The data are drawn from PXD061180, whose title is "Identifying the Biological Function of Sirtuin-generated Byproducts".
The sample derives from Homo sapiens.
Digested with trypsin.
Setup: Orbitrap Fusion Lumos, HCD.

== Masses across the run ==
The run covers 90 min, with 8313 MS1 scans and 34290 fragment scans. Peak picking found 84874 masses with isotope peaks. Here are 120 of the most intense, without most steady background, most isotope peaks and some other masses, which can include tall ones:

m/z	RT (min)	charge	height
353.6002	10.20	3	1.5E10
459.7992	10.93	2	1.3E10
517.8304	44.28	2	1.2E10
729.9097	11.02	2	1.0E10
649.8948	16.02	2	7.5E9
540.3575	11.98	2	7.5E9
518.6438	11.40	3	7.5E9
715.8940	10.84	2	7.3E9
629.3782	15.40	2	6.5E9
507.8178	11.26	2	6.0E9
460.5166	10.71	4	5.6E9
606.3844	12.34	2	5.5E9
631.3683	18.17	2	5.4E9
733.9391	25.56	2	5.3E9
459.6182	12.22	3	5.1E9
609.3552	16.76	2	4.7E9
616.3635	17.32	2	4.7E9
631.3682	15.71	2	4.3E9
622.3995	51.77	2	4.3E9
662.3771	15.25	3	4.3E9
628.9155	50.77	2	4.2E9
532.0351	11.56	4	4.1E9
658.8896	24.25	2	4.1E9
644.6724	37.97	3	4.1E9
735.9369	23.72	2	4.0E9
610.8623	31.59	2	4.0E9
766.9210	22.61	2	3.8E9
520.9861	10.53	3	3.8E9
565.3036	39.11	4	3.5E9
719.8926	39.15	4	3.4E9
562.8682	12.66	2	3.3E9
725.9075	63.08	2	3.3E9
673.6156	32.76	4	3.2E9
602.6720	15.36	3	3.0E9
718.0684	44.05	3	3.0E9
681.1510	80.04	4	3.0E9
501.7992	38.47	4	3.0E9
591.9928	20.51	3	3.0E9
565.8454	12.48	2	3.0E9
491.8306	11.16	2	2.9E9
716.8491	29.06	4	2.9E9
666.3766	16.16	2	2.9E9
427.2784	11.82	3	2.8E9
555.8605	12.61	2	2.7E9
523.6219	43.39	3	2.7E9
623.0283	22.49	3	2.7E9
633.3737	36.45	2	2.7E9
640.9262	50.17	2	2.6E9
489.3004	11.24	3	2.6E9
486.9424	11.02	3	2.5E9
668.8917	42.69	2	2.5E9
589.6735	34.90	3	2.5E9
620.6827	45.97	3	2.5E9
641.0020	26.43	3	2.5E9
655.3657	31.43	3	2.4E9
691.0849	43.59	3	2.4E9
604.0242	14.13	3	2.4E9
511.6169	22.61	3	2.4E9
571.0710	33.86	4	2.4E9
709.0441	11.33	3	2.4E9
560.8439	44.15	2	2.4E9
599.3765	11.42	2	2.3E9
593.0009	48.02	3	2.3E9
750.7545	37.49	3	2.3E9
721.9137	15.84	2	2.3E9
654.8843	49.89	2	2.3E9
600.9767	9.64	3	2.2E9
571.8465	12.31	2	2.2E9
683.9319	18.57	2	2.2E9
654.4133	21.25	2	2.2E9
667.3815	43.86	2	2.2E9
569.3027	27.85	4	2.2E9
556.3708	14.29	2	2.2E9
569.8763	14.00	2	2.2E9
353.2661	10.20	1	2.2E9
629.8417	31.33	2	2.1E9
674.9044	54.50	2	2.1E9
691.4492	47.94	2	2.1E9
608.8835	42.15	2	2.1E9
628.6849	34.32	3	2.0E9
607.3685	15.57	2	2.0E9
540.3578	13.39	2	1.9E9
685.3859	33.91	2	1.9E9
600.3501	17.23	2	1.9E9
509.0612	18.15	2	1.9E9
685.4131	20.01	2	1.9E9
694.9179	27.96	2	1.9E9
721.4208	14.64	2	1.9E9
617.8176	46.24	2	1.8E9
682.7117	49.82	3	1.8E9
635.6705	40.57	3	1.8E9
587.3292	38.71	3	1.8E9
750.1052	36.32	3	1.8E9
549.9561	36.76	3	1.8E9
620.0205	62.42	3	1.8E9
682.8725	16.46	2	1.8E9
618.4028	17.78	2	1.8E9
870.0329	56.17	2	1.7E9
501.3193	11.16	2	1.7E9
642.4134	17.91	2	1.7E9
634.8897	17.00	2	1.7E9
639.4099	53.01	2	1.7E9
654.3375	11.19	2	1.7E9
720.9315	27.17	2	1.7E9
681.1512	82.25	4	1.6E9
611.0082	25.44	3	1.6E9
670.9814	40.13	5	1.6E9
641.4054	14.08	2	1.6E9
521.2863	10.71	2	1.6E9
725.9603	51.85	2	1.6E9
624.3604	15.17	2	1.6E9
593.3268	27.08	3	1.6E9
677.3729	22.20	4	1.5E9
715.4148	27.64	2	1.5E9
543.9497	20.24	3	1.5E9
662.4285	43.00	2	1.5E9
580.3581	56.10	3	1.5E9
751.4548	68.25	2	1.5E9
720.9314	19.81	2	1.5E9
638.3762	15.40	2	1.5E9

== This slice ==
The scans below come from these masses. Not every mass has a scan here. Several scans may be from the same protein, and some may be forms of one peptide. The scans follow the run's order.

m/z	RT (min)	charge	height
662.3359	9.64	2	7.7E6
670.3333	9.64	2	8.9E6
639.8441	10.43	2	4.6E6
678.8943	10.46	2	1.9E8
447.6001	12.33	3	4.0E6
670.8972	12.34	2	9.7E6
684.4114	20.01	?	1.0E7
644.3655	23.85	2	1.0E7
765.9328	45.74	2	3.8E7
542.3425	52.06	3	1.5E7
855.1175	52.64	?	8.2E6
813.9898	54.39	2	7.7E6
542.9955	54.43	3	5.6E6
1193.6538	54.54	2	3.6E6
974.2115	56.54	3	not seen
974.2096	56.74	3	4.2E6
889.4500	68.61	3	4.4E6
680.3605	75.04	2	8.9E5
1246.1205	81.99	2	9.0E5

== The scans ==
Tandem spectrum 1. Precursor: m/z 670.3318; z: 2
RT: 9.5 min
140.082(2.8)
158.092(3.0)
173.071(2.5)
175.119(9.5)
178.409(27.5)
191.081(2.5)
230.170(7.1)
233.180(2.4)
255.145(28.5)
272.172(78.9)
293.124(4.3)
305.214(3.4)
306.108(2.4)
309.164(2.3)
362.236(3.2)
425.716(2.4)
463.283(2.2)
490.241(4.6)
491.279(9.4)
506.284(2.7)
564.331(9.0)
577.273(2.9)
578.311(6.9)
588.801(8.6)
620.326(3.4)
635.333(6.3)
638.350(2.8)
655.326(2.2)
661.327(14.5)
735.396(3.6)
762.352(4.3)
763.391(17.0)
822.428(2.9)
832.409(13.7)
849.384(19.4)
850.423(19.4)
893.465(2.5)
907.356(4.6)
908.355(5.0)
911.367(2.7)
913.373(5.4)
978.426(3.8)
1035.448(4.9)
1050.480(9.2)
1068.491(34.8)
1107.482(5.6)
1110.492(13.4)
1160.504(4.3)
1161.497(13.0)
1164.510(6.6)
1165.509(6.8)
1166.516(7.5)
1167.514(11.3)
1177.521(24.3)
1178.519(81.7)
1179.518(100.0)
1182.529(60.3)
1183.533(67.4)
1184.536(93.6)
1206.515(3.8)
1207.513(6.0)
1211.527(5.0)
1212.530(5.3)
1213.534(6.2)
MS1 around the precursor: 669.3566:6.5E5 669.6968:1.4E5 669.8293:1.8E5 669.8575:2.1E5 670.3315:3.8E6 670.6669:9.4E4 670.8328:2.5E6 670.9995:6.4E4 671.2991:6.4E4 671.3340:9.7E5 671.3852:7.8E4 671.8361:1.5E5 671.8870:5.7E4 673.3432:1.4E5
Possible sequences: {"[TMTpro]-GESGQSW[Dioxidation]PR": "strong, 90%"}
Protein: Prostaglandin E synthase 3 (PTGES3, Q15185)
Fragment annotation:
175.119 y1 +R
272.172 y2 +P
490.241 y3 +W[Dioxidation]
577.273 y4 +S
762.352 y6 +GQ
849.384 y7 +S
978.426 y8 +E
362.236 b1 +[TMTpro]-G
491.279 b2 +E
578.311 b3 +S
635.333 b4 +G
763.391 b5 +Q
850.423 b6 +S
1068.491 b7 +W[Dioxidation]
158.092 y1-NH3
255.145 y2-NH3
832.409 b6-H2O
1050.480 b7-H2O
463.283 a2
735.396 a5
822.428 a6
661.327 precursor-H2O^2+
305.214 tag ion

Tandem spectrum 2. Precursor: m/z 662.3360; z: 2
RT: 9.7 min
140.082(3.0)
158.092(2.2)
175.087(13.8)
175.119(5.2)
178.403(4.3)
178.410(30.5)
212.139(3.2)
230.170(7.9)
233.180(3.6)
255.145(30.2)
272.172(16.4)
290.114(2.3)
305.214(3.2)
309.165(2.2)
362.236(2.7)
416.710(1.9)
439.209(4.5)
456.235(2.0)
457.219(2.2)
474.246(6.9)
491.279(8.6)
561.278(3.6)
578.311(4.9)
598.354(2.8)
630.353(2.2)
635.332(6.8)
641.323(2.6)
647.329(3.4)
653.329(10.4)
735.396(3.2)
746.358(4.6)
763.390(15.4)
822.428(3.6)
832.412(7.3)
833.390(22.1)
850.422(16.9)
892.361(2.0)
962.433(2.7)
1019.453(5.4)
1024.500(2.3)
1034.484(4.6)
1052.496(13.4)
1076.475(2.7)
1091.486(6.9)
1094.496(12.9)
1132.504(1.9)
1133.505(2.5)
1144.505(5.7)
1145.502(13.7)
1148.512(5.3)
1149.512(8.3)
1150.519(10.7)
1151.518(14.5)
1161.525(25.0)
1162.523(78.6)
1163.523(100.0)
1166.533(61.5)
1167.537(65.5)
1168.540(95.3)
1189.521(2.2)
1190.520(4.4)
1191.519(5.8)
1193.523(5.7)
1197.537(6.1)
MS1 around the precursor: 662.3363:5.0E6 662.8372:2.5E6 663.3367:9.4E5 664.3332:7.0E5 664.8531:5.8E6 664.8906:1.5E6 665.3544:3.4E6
Relative to scan 1, the neutral mass is about 15.99 Da lighter. The peaks in common include that scan's b1, b2, b3, b4, b5, b6, y1 and y2. Shifted by that mass: scan 1's b7 to 1052.496, y3 to 474.246, y4 to 561.278, y6 to 746.358, y7 to 833.390.
Possible sequences: {"[TMTpro]-GESGQSW[Oxidation]PR": "strong, 90%"}
Protein: Prostaglandin E synthase 3 (PTGES3, Q15185)
Fragment annotation:
175.119 y1 +R
272.172 y2 +P
474.246 y3 +W[Oxidation]
561.278 y4 +S
746.358 y6 +GQ
833.390 y7 +S
962.433 y8 +E
362.236 b1 +[TMTpro]-G
491.279 b2 +E
578.311 b3 +S
635.332 b4 +G
763.390 b5 +Q
850.422 b6 +S
1052.496 b7 +W[Oxidation]
158.092 y1-NH3
255.145 y2-NH3
456.235 y3-H2O
457.219 y3-NH3
832.412 b6-H2O
1034.484 b7-H2O
735.396 a5
822.428 a6
1024.500 a7
653.329 precursor-H2O^2+
305.214 tag ion

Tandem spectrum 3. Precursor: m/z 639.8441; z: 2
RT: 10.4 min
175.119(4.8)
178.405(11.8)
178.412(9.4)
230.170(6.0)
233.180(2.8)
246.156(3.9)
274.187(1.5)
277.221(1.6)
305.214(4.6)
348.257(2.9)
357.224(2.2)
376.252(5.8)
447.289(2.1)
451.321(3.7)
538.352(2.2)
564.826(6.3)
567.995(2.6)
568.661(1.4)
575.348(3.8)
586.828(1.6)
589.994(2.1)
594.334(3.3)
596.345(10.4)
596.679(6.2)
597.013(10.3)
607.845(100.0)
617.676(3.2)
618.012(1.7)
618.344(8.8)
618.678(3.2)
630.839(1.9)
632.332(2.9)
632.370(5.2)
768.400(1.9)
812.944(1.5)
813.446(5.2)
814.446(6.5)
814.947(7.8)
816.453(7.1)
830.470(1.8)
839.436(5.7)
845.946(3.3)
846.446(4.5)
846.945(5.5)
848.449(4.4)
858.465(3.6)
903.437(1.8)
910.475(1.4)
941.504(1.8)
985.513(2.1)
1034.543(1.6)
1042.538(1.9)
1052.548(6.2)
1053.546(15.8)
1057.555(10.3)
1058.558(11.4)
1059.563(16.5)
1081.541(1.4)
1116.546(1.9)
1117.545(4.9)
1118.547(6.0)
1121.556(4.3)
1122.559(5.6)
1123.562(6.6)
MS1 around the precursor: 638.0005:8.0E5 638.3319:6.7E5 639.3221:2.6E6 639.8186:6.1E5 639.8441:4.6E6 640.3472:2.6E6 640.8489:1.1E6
Possible sequences: {"[TMTpro]-AAGAGPEM[Oxidation]VR": "strong, 90%"}
Protein: Mitogen-activated protein kinase 1 (MAPK1, P28482)
Fragment annotation:
175.119 y1 +R
274.187 y2 +V
903.437 y9
376.252 b1 +[TMTpro]-A
447.289 b2 +A
575.348 b4 +GA
632.370 b5 +G
858.465 b7 +PE
357.224 y3-CH4SO
768.400 y8-CH4SO
839.436 y9-CH4SO
941.504 b8-CH4SO
348.257 a1
830.470 a7
607.845 precursor-CH4SO^2+
630.839 precursor-H2O^2+
305.214 tag ion

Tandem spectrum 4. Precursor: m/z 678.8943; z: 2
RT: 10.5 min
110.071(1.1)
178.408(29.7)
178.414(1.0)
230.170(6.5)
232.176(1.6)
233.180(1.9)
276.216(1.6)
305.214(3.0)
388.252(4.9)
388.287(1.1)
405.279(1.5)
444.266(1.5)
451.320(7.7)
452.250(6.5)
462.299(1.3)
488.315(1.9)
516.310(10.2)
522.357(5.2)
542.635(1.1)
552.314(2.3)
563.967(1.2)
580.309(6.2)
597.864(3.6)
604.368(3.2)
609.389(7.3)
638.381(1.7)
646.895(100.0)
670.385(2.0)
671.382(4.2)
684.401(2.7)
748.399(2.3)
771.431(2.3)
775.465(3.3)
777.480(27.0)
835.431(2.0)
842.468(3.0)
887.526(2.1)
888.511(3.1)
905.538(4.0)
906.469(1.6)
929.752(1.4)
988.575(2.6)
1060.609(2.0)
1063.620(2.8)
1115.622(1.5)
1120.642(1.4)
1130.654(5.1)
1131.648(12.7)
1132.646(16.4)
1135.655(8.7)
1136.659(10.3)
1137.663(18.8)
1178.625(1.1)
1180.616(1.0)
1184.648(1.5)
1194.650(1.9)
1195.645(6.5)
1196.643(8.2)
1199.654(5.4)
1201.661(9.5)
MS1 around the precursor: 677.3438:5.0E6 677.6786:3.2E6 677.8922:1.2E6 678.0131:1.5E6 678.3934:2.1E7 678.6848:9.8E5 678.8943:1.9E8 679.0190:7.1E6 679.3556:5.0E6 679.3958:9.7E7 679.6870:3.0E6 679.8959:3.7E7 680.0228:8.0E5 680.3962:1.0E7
Possible sequences: {"[TMTpro]-M[Oxidation]QPASAK[TMTpro]": "very strong, 99%"}
Protein: Prostaglandin E synthase 3 (PTGES3, Q15185)
Fragment annotation:
451.320 y1 +K[TMTpro]
522.357 y2 +A
609.389 y3 +S
777.480 y5 +PA
905.538 y6 +Q
452.250 b1 +[TMTpro]-M[Oxidation]
580.309 b2 +Q
748.399 b4 +PA
835.431 b5 +S
906.469 b6 +A
887.526 y6-H2O
888.511 y6-NH3
444.266 y6-H2O^2+
516.310 b2-CH4SO
684.401 b4-CH4SO
771.431 b5-CH4SO
842.468 b6-CH4SO
552.314 a2
646.895 precursor-CH4SO^2+
670.385 precursor-NH3^2+
305.214 tag ion

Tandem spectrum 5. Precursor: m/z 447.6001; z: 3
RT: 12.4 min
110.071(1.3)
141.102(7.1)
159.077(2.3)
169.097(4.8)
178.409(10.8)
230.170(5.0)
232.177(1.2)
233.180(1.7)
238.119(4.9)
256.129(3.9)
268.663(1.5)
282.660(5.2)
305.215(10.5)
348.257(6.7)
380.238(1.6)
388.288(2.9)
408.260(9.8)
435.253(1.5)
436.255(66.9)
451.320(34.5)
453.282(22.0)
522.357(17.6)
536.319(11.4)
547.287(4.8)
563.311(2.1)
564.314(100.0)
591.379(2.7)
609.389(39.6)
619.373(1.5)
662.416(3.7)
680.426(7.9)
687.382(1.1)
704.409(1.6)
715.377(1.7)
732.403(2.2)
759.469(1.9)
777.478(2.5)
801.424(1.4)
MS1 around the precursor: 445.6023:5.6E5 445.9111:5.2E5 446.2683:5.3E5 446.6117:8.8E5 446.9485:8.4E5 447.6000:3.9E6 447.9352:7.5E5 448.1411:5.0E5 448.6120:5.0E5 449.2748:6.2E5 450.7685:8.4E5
Relative to scan 4, this peptide measures about 16.00 Da lighter. Recurring here: scan 4's y1, y2, y3 and y5. Moved by the same mass: that scan's b1 to 436.255, b2 to 564.314, b4 to 732.403.
Possible sequences: {"[TMTpro]-MQPASAK[TMTpro]": "very strong, 99%"}
Protein: Prostaglandin E synthase 3 (PTGES3, Q15185)
Fragment annotation:
451.320 y1 +K[TMTpro]
522.357 y2 +A
609.389 y3 +S
680.426 y4 +A
777.478 y5 +P
436.255 b1 +[TMTpro]-M
564.314 b2 +Q
732.403 b4 +PA
591.379 y3-H2O
662.416 y4-H2O
759.469 y5-H2O
380.238 y5-H2O^2+
547.287 b2-NH3
715.377 b4-NH3
801.424 b5-H2O
408.260 a1
536.319 a2
704.409 a4
141.102 internal PA-CO
159.077 internal AS
169.097 internal PA
238.119 internal PAS-H2O
256.129 internal PAS
305.215 tag ion

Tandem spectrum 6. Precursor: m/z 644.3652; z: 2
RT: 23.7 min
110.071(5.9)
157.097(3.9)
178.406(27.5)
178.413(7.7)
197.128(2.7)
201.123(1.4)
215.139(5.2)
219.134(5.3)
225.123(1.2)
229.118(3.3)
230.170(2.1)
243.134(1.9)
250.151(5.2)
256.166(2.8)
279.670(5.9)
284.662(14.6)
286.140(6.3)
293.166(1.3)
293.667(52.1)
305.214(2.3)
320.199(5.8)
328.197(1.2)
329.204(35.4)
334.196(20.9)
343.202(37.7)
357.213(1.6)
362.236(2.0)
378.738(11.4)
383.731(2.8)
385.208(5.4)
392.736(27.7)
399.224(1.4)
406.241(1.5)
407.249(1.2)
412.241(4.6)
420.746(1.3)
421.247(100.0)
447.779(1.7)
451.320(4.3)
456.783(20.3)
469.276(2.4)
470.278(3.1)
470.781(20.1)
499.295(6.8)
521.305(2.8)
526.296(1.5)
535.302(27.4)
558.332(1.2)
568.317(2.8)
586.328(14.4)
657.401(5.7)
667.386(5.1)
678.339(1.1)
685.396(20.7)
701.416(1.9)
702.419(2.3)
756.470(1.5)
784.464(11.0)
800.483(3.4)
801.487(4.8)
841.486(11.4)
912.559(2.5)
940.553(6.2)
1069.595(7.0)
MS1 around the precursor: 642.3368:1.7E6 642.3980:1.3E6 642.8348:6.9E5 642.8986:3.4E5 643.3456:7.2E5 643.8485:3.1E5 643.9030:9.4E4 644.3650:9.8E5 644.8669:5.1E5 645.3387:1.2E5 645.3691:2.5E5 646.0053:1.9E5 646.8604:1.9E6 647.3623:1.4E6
Possible sequences: {"[TMTpro]-GHSVVGVEIS": "very strong, 99%"}
Protein: Thiopurine S-methyltransferase (TPMT, P51580)
Fragment annotation:
219.134 y2 +IS
362.236 b1 +[TMTpro]-G
499.295 b2 +H
586.328 b3 +S
685.396 b4 +V
784.464 b5 +V
392.736 b5^2+
841.486 b6 +G
421.247 b6^2+
940.553 b7 +V
470.781 b7^2+
1069.595 b8 +E
535.302 b8^2+
201.123 y2-H2O
568.317 b3-H2O
667.386 b4-H2O
383.731 b5-H2O^2+
412.241 b6-H2O^2+
526.296 b8-H2O^2+
558.332 a3
657.401 a4
756.470 a5
912.559 a7
157.097 internal VG
215.139 internal EI-CO
225.123 internal EI-H2O
229.118 internal VE
243.134 internal EI
256.166 internal VVG
286.140 internal GVE
385.208 internal VGVE
399.224 internal GVEI
110.071 H immonium
305.214 tag ion

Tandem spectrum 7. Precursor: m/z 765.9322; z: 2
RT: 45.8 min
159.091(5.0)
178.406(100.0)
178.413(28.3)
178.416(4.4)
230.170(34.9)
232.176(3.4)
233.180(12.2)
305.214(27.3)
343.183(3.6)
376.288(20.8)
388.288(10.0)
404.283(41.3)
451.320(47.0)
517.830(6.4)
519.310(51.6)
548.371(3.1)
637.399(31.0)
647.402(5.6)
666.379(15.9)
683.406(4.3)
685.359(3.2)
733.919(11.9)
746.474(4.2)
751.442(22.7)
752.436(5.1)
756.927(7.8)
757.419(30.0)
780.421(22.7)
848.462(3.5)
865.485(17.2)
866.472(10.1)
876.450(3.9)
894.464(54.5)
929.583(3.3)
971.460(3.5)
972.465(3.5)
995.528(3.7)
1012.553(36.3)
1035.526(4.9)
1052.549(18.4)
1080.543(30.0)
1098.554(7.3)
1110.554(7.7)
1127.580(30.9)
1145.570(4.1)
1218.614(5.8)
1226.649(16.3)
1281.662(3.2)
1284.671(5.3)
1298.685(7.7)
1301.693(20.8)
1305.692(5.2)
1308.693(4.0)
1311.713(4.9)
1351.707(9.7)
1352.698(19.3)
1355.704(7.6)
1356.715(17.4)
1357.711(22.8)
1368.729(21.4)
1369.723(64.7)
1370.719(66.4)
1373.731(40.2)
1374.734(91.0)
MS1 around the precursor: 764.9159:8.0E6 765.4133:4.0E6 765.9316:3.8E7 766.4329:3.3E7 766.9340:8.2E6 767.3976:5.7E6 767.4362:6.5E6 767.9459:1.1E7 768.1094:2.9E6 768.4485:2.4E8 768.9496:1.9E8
Possible sequences: {"[TMTpro]-VDFNNWK[TMTpro]": "very strong, 99%"}
Protein: Prostaglandin E synthase 3 (PTGES3, Q15185)
Fragment annotation:
451.320 y1 +K[TMTpro]
637.399 y2 +W
751.442 y3 +N
865.485 y4 +N
1012.553 y5 +F
1127.580 y6 +D
404.283 b1 +[TMTpro]-V
519.310 b2 +D
666.379 b3 +F
780.421 b4 +N
894.464 b5 +N
1080.543 b6 +W
848.462 y4-NH3
995.528 y5-NH3
1110.554 y6-NH3
876.450 b5-H2O
376.288 a1
866.472 a5
1052.549 a6
756.927 precursor-H2O^2+
757.419 precursor-NH3^2+
159.091 W immonium
305.214 tag ion

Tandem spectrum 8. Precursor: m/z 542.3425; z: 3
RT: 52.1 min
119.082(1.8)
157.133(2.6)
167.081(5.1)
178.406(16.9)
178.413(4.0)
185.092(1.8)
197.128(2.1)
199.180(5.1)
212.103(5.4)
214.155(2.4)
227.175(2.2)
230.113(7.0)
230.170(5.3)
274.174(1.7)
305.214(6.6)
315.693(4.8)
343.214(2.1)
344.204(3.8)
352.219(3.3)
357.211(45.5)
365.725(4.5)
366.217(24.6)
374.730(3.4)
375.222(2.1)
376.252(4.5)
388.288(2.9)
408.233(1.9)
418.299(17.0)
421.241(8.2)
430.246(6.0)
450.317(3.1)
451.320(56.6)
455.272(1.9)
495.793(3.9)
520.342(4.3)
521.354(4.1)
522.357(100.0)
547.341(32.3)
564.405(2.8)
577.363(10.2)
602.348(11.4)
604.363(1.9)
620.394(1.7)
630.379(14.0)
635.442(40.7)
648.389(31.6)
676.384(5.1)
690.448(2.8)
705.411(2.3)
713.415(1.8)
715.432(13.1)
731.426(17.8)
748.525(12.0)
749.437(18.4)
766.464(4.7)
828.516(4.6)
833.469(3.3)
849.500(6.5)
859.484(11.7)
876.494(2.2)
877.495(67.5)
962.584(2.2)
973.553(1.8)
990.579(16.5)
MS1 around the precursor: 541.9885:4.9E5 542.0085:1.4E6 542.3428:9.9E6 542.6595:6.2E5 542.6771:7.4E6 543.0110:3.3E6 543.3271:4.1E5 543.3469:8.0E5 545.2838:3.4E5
Possible sequences: {"[TMTpro]-LETTQLLAK[TMTpro]": "very strong, 99%"}
Protein: Epimerase family protein SDR39U1 (SDR39U1, Q9NRG7)
Fragment annotation:
451.320 y1 +K[TMTpro]
522.357 y2 +A
635.442 y3 +L
748.525 y4 +L
604.363 y8^2+
418.299 b1 +[TMTpro]-L
547.341 b2 +E
648.389 b3 +T
749.437 b4 +T
877.495 b5 +Q
990.579 b6 +L
630.379 b3-H2O
731.426 b4-H2O
859.484 b5-H2O
973.553 b6-NH3
620.394 a3
849.500 a5
962.584 a6
199.180 internal LL-CO
212.103 internal TQ-H2O
227.175 internal LL
230.113 internal TQ
305.214 tag ion

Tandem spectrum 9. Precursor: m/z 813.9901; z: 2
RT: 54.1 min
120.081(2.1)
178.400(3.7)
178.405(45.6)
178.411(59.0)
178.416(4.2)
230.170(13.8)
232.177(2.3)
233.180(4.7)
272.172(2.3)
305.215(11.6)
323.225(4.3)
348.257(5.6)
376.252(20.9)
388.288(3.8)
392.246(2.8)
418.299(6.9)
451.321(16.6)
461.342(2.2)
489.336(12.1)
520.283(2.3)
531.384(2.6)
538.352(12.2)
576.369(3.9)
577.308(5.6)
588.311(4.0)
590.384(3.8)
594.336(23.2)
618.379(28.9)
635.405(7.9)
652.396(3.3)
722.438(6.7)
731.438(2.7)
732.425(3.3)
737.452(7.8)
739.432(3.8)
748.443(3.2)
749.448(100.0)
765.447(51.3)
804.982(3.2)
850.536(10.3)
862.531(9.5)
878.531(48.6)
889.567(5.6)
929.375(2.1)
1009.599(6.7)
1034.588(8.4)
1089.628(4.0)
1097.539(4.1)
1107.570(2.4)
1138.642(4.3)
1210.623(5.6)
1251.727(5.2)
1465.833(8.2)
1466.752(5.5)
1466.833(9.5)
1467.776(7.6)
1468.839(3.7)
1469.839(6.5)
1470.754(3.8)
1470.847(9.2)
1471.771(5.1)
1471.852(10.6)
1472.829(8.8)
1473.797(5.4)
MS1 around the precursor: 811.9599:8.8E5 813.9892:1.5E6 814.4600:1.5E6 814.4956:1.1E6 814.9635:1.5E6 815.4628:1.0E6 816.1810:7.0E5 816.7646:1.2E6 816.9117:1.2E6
Possible sequences: {"[TMTpro]-AIM[Oxidation]LLEGQK[TMTpro]": "strong, 90%"}
Protein: Epimerase family protein SDR39U1 (SDR39U1, Q9NRG7)
Fragment annotation:
451.321 y1 +K[TMTpro]
765.447 y4 +EGQ
878.531 y5 +L
1138.642 y7 +M[Oxidation]L
1251.727 y8 +I
376.252 b1 +[TMTpro]-A
489.336 b2 +I
749.448 b4 +M[Oxidation]L
862.531 b5 +L
731.438 b4-H2O
348.257 a1
461.342 a2
804.982 precursor-H2O^2+
305.215 tag ion
Probable second peptide in the scan: [TMTpro]-LLTC[Carbamidomethyl]IEPPQPR, charge 2, m/z 814.46; its peaks: y2 272.172, b2 531.384, y5 594.336, b6 1034.588, y9 1097.539, y10 1210.623

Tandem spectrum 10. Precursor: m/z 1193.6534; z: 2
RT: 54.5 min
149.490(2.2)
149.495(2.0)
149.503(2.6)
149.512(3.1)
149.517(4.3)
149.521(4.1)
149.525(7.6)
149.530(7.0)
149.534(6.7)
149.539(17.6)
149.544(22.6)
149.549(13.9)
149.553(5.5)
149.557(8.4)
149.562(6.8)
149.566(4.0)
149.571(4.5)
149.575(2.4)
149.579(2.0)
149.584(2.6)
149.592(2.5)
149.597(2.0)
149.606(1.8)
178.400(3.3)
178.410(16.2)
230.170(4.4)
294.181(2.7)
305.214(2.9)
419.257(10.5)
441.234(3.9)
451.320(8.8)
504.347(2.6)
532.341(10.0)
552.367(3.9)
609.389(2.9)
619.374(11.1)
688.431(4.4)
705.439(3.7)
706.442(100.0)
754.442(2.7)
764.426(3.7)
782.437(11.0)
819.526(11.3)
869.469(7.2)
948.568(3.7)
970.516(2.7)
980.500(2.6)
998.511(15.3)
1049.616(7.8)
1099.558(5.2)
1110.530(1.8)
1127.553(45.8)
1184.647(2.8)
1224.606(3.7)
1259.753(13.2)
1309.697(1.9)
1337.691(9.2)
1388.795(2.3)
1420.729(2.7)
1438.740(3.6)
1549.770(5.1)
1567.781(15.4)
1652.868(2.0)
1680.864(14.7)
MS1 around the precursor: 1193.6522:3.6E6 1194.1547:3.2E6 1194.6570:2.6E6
Possible sequences: {"[TMTpro]-NLSYSEEPITEIPGTK[TMTpro]": "very strong, 99%"}
Protein: Thiopurine S-methyltransferase (TPMT, P51580)
Fragment annotation:
451.320 y1 +K[TMTpro]
552.367 y2 +T
609.389 y3 +G
706.442 y4 +P
819.526 y5 +I
948.568 y6 +E
1049.616 y7 +T
1259.753 y9 +PI
1388.795 y10 +E
419.257 b1 +[TMTpro]-N
532.341 b2 +L
619.374 b3 +S
782.437 b4 +Y
869.469 b5 +S
998.511 b6 +E
1127.553 b7 +E
1224.606 b8 +P
1337.691 b9 +I
1438.740 b10 +T
1567.781 b11 +E
1680.864 b12 +I
688.431 y4-H2O
764.426 b4-H2O
980.500 b6-H2O
1110.530 b7-NH3
1420.729 b10-H2O
1549.770 b11-H2O
504.347 a2
754.442 a4
970.516 a6
1099.558 a7
1309.697 a9
1652.868 a12
1184.647 precursor-H2O^2+
441.234 internal EPIT
305.214 tag ion

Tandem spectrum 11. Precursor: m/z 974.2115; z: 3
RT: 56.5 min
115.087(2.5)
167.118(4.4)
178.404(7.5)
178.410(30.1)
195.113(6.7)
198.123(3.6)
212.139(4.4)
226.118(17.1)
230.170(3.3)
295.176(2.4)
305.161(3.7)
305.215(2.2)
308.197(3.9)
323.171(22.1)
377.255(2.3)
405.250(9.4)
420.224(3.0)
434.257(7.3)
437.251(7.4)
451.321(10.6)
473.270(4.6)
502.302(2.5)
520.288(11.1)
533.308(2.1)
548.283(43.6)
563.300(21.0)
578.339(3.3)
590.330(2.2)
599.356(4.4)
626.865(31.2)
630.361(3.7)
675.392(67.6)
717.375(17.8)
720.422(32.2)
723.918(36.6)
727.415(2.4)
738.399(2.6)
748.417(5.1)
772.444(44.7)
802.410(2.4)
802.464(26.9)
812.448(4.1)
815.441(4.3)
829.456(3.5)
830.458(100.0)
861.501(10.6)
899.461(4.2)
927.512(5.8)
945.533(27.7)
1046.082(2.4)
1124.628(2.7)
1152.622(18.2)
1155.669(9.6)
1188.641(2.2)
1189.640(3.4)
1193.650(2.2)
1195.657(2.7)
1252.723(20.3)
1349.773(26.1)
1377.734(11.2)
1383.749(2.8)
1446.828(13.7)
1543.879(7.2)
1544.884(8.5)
Possible sequences: {"[TMTpro]-EEPGLPPQPQPPPPPLPQPGDK[TMTpro]": "very strong, 99%"}
Protein: Insulin receptor substrate 2 (IRS2, Q9Y4H2)
Fragment annotation:
451.321 y1 +K[TMTpro]
720.422 y4 +PGD
945.533 y6 +PQ
473.270 y6^2+
1155.669 y8 +PL
578.339 y8^2+
1252.723 y9 +P
626.865 y9^2+
1349.773 y10 +P
675.392 y10^2+
1446.828 y11 +P
723.918 y11^2+
1543.879 y12 +P
772.444 y12^2+
1046.082 y17^2+
434.257 b1 +[TMTpro]-E
563.300 b2 +E
717.375 b4 +PG
830.458 b5 +L
927.512 b6 +P
1152.622 b8 +PQ
1377.734 b10 +PQ
812.448 b5-H2O
802.464 a5
1124.628 a8
167.118 internal PP-CO
195.113 internal PP
198.123 internal PQ-CO
226.118 internal PQ
308.197 internal LPP
323.171 internal PPQ
405.250 internal PPPL
420.224 internal PPQP
502.302 internal PPPPL
533.308 internal PPLPQ
548.283 internal PPQPQ
590.330 internal PGLPPQ
599.356 internal PPPPPL
630.361 internal PPPLPQ
305.215 tag ion
1544.884 y12 isotope

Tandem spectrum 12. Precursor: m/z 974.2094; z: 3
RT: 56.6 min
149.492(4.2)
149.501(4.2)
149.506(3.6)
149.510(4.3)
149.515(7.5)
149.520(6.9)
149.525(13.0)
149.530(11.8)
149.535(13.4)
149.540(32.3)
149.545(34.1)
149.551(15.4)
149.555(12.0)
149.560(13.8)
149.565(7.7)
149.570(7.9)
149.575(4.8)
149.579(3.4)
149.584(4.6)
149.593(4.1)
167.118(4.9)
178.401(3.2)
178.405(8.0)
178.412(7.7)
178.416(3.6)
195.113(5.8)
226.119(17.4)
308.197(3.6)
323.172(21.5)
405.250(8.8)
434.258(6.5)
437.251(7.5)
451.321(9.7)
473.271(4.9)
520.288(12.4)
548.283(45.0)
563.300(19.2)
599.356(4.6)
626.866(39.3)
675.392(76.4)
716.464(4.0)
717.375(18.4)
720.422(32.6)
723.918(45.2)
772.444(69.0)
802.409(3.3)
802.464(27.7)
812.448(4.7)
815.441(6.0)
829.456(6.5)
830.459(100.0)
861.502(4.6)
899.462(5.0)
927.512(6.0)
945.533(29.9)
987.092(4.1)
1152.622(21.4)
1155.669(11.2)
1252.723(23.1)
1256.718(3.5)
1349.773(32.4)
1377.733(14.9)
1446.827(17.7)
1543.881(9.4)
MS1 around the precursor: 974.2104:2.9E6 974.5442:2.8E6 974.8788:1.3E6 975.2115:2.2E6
The same precursor as scan 11 and at about the same time. Recurring here: scan 11's y9, y9^2+, y10, y10^2+, y11, y11^2+, y12 and y12^2+.
Possible sequences: {"[TMTpro]-EEPGLPPQPQPPPPPLPQPGDK[TMTpro]": "very strong, 99%"}
Protein: Insulin receptor substrate 2 (IRS2, Q9Y4H2)
Fragment annotation:
451.321 y1 +K[TMTpro]
720.422 y4 +PGD
945.533 y6 +PQ
473.271 y6^2+
1155.669 y8 +PL
1252.723 y9 +P
626.866 y9^2+
1349.773 y10 +P
675.392 y10^2+
1446.827 y11 +P
723.918 y11^2+
1543.881 y12 +P
772.444 y12^2+
434.258 b1 +[TMTpro]-E
563.300 b2 +E
717.375 b4 +PG
830.459 b5 +L
927.512 b6 +P
1152.622 b8 +PQ
1377.733 b10 +PQ
812.448 b5-H2O
802.464 a5
167.118 internal PP-CO
195.113 internal PP
226.119 internal PQ
308.197 internal LPP
323.172 internal PPQ
405.250 internal PPPL
548.283 internal PPQPQ
599.356 internal PPPPPL

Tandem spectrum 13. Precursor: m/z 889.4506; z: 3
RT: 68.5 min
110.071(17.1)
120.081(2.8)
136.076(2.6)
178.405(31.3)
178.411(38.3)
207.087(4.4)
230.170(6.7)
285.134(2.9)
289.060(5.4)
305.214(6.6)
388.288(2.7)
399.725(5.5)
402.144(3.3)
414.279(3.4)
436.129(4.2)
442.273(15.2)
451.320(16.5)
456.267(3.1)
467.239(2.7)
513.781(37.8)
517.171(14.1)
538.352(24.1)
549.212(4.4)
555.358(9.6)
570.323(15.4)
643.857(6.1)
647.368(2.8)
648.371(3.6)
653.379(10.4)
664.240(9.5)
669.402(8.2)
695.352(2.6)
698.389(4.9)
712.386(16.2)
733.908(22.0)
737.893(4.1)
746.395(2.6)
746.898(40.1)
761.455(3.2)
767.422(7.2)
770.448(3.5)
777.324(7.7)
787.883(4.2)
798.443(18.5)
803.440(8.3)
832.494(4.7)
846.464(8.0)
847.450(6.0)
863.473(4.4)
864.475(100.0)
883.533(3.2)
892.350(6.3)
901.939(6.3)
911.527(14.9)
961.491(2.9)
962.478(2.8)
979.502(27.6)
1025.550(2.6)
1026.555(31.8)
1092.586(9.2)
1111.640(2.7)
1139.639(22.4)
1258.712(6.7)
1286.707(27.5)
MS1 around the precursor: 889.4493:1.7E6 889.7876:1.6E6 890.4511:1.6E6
Possible sequences: {"[TMTpro]-HLNEIDLFHC[Trioxidation]IDPNDSK[TMTpro]": "strong, 90%"}
Protein: Prostaglandin E synthase 3 (PTGES3, Q15185)
Fragment annotation:
451.320 y1 +K[TMTpro]
538.352 y2 +S
653.379 y3 +D
767.422 y4 +N
864.475 y5 +P
979.502 y6 +D
1092.586 y7 +I
442.273 b1 +[TMTpro]-H
555.358 b2 +L
669.402 b3 +N
798.443 b4 +E
399.725 b4^2+
911.527 b5 +I
456.267 b5^2+
1026.555 b6 +D
513.781 b6^2+
1139.639 b7 +L
570.323 b7^2+
1286.707 b8 +F
643.857 b8^2+
712.386 b9^2+ +H
787.883 b10^2+ +C[Trioxidation]
901.939 b12^2+ +ID
846.464 y5-H2O
847.450 y5-NH3
961.491 y6-H2O
962.478 y6-NH3
414.279 a1
770.448 a4
883.533 a5
1111.640 a7
1258.712 a8
285.134 internal FH
289.060 internal HC[Trioxidation]
402.144 internal HC[Trioxidation]I
436.129 internal FHC[Trioxidation]
517.171 internal HC[Trioxidation]ID
549.212 internal LFHC[Trioxidation]
110.071 H immonium
120.081 F immonium
305.214 tag ion

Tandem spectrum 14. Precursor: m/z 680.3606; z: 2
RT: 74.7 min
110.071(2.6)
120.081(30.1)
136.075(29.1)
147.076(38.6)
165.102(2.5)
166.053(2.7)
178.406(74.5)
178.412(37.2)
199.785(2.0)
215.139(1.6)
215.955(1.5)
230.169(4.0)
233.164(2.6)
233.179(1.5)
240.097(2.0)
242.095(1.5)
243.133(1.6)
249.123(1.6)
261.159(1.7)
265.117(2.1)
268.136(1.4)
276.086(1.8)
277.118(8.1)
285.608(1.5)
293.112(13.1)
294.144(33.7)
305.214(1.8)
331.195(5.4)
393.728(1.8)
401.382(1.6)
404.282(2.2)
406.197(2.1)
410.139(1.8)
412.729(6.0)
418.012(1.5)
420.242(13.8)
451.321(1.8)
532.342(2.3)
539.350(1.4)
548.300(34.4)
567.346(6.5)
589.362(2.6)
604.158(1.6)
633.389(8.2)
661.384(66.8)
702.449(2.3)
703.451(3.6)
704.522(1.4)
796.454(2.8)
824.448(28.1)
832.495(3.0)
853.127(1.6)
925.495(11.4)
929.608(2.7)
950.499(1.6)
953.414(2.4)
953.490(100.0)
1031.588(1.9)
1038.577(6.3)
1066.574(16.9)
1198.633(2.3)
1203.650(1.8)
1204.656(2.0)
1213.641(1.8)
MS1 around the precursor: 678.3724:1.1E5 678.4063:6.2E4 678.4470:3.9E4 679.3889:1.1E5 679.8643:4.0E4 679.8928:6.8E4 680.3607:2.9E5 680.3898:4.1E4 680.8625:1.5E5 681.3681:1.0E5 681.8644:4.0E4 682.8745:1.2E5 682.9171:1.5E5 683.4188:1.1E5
Possible sequences: {"[TMTpro]-DQIYEIFQ": "very strong, 99%"}
Protein: Eukaryotic initiation factor 4A-II (EIF4A2, Q14240)
Fragment annotation:
147.076 y1 +Q
294.144 y2 +F
420.242 b1 +[TMTpro]-D
548.300 b2 +Q
661.384 b3 +I
824.448 b4 +Y
953.490 b5 +E
1066.574 b6 +I
1213.641 b7 +F
277.118 y2-NH3
633.389 a3
796.454 a4
925.495 a5
1038.577 a6
215.139 internal EI-CO
233.164 internal IF-CO
243.133 internal EI
261.159 internal IF
265.117 internal YE-CO
293.112 internal YE
406.197 internal IYE
120.081 F immonium
136.075 Y immonium
305.214 tag ion

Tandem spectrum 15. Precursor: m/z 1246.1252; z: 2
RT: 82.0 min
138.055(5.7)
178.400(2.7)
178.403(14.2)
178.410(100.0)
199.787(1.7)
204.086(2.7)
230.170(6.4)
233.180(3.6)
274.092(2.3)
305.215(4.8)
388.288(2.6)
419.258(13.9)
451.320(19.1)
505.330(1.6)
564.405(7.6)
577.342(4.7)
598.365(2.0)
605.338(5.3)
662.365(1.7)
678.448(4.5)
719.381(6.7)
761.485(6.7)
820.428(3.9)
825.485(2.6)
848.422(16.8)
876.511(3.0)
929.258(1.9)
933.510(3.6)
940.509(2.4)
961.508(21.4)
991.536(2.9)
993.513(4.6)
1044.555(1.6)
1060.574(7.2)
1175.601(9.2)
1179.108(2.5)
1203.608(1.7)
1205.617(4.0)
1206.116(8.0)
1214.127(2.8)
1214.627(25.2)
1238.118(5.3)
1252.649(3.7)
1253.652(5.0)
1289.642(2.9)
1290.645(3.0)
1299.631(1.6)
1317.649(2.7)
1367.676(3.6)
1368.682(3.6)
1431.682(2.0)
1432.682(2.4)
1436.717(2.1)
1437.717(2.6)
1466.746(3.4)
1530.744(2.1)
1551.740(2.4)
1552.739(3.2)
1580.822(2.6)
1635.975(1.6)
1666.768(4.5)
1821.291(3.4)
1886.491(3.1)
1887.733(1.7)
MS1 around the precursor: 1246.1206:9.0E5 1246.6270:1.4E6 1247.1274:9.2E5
Possible sequences: {"[TMTpro]-NWNEIVDNFDDM[Oxidation]NLK[TMTpro]": "very strong, 99%"}
Protein: Eukaryotic initiation factor 4A-II (EIF4A2, Q14240)
Fragment annotation:
451.320 y1 +K[TMTpro]
564.405 y2 +L
678.448 y3 +N
825.485 y4 +M[Oxidation]
940.509 y5 +D
1431.682 y9
1530.744 y10 +V
419.258 b1 +[TMTpro]-N
605.338 b2 +W
719.381 b3 +N
848.422 b4 +E
961.508 b5 +I
1060.574 b6 +V
1175.601 b7 +D
1289.642 b8 +N
1436.717 b9 +F
1551.740 b10 +D
1666.768 b11 +D
761.485 y4-CH4SO
876.511 y5-CH4SO
991.536 y6-CH4SO
1252.649 y8-CH4SO
1299.631 y8-NH3
1367.676 y9-CH4SO
1466.746 y10-CH4SO
577.342 a2
820.428 a4
933.510 a5
1214.127 precursor-CH4SO^2+
305.215 tag ion
1253.652 y8-CH4SO isotope
1290.645 b8 isotope
1368.682 y9-CH4SO isotope
1432.682 y9 isotope
1437.717 b9 isotope
1552.739 b10 isotope

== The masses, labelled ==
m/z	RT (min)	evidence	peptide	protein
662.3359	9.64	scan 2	[TMTpro]-GESGQSW[Oxidation]PR	PTGES3
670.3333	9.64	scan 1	[TMTpro]-GESGQSW[Dioxidation]PR	PTGES3
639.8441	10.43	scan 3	[TMTpro]-AAGAGPEM[Oxidation]VR	MAPK1
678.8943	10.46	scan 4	[TMTpro]-M[Oxidation]QPASAK[TMTpro]	PTGES3
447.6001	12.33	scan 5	[TMTpro]-MQPASAK[TMTpro]	PTGES3
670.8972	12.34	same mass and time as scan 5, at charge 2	[TMTpro]-MQPASAK[TMTpro]	PTGES3
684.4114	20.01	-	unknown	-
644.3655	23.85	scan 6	[TMTpro]-GHSVVGVEIS	TPMT
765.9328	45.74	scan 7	[TMTpro]-VDFNNWK[TMTpro]	PTGES3
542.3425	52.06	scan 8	[TMTpro]-LETTQLLAK[TMTpro]	SDR39U1
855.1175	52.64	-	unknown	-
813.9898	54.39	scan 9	[TMTpro]-AIM[Oxidation]LLEGQK[TMTpro]	SDR39U1
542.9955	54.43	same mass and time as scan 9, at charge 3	[TMTpro]-AIM[Oxidation]LLEGQK[TMTpro]	SDR39U1
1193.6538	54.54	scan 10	[TMTpro]-NLSYSEEPITEIPGTK[TMTpro]	TPMT
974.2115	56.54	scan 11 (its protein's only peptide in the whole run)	[TMTpro]-EEPGLPPQPQPPPPPLPQPGDK[TMTpro]	IRS2 (rests on one peptide)
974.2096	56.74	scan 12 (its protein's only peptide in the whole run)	[TMTpro]-EEPGLPPQPQPPPPPLPQPGDK[TMTpro]	IRS2 (rests on one peptide)
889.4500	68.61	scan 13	[TMTpro]-HLNEIDLFHC[Trioxidation]IDPNDSK[TMTpro]	PTGES3
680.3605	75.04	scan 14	[TMTpro]-DQIYEIFQ	EIF4A2
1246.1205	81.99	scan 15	[TMTpro]-NWNEIVDNFDDM[Oxidation]NLK[TMTpro]	EIF4A2

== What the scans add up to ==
- Scans 1, 2, 4, 5, 7 and 13: 4 peptides of Prostaglandin E synthase 3 (PTGES3, Q15185). These scans cover residues 1-7, 49-65, 80-88 and 101-107 of its 160 residues.
- Scans 6 and 10: 2 peptides of Thiopurine S-methyltransferase (TPMT, P51580). These scans cover residues 83-92 and 104-119 of its 245 residues.
- Scans 8 and 9: 2 peptides of Epimerase family protein SDR39U1 (SDR39U1, Q9NRG7). These scans cover residues 83-91 and 258-266 of its 293 residues.
- Scans 14 and 15: 2 peptides of Eukaryotic initiation factor 4A-II (EIF4A2, Q14240). These scans cover residues 27-41 and 195-202 of its 407 residues.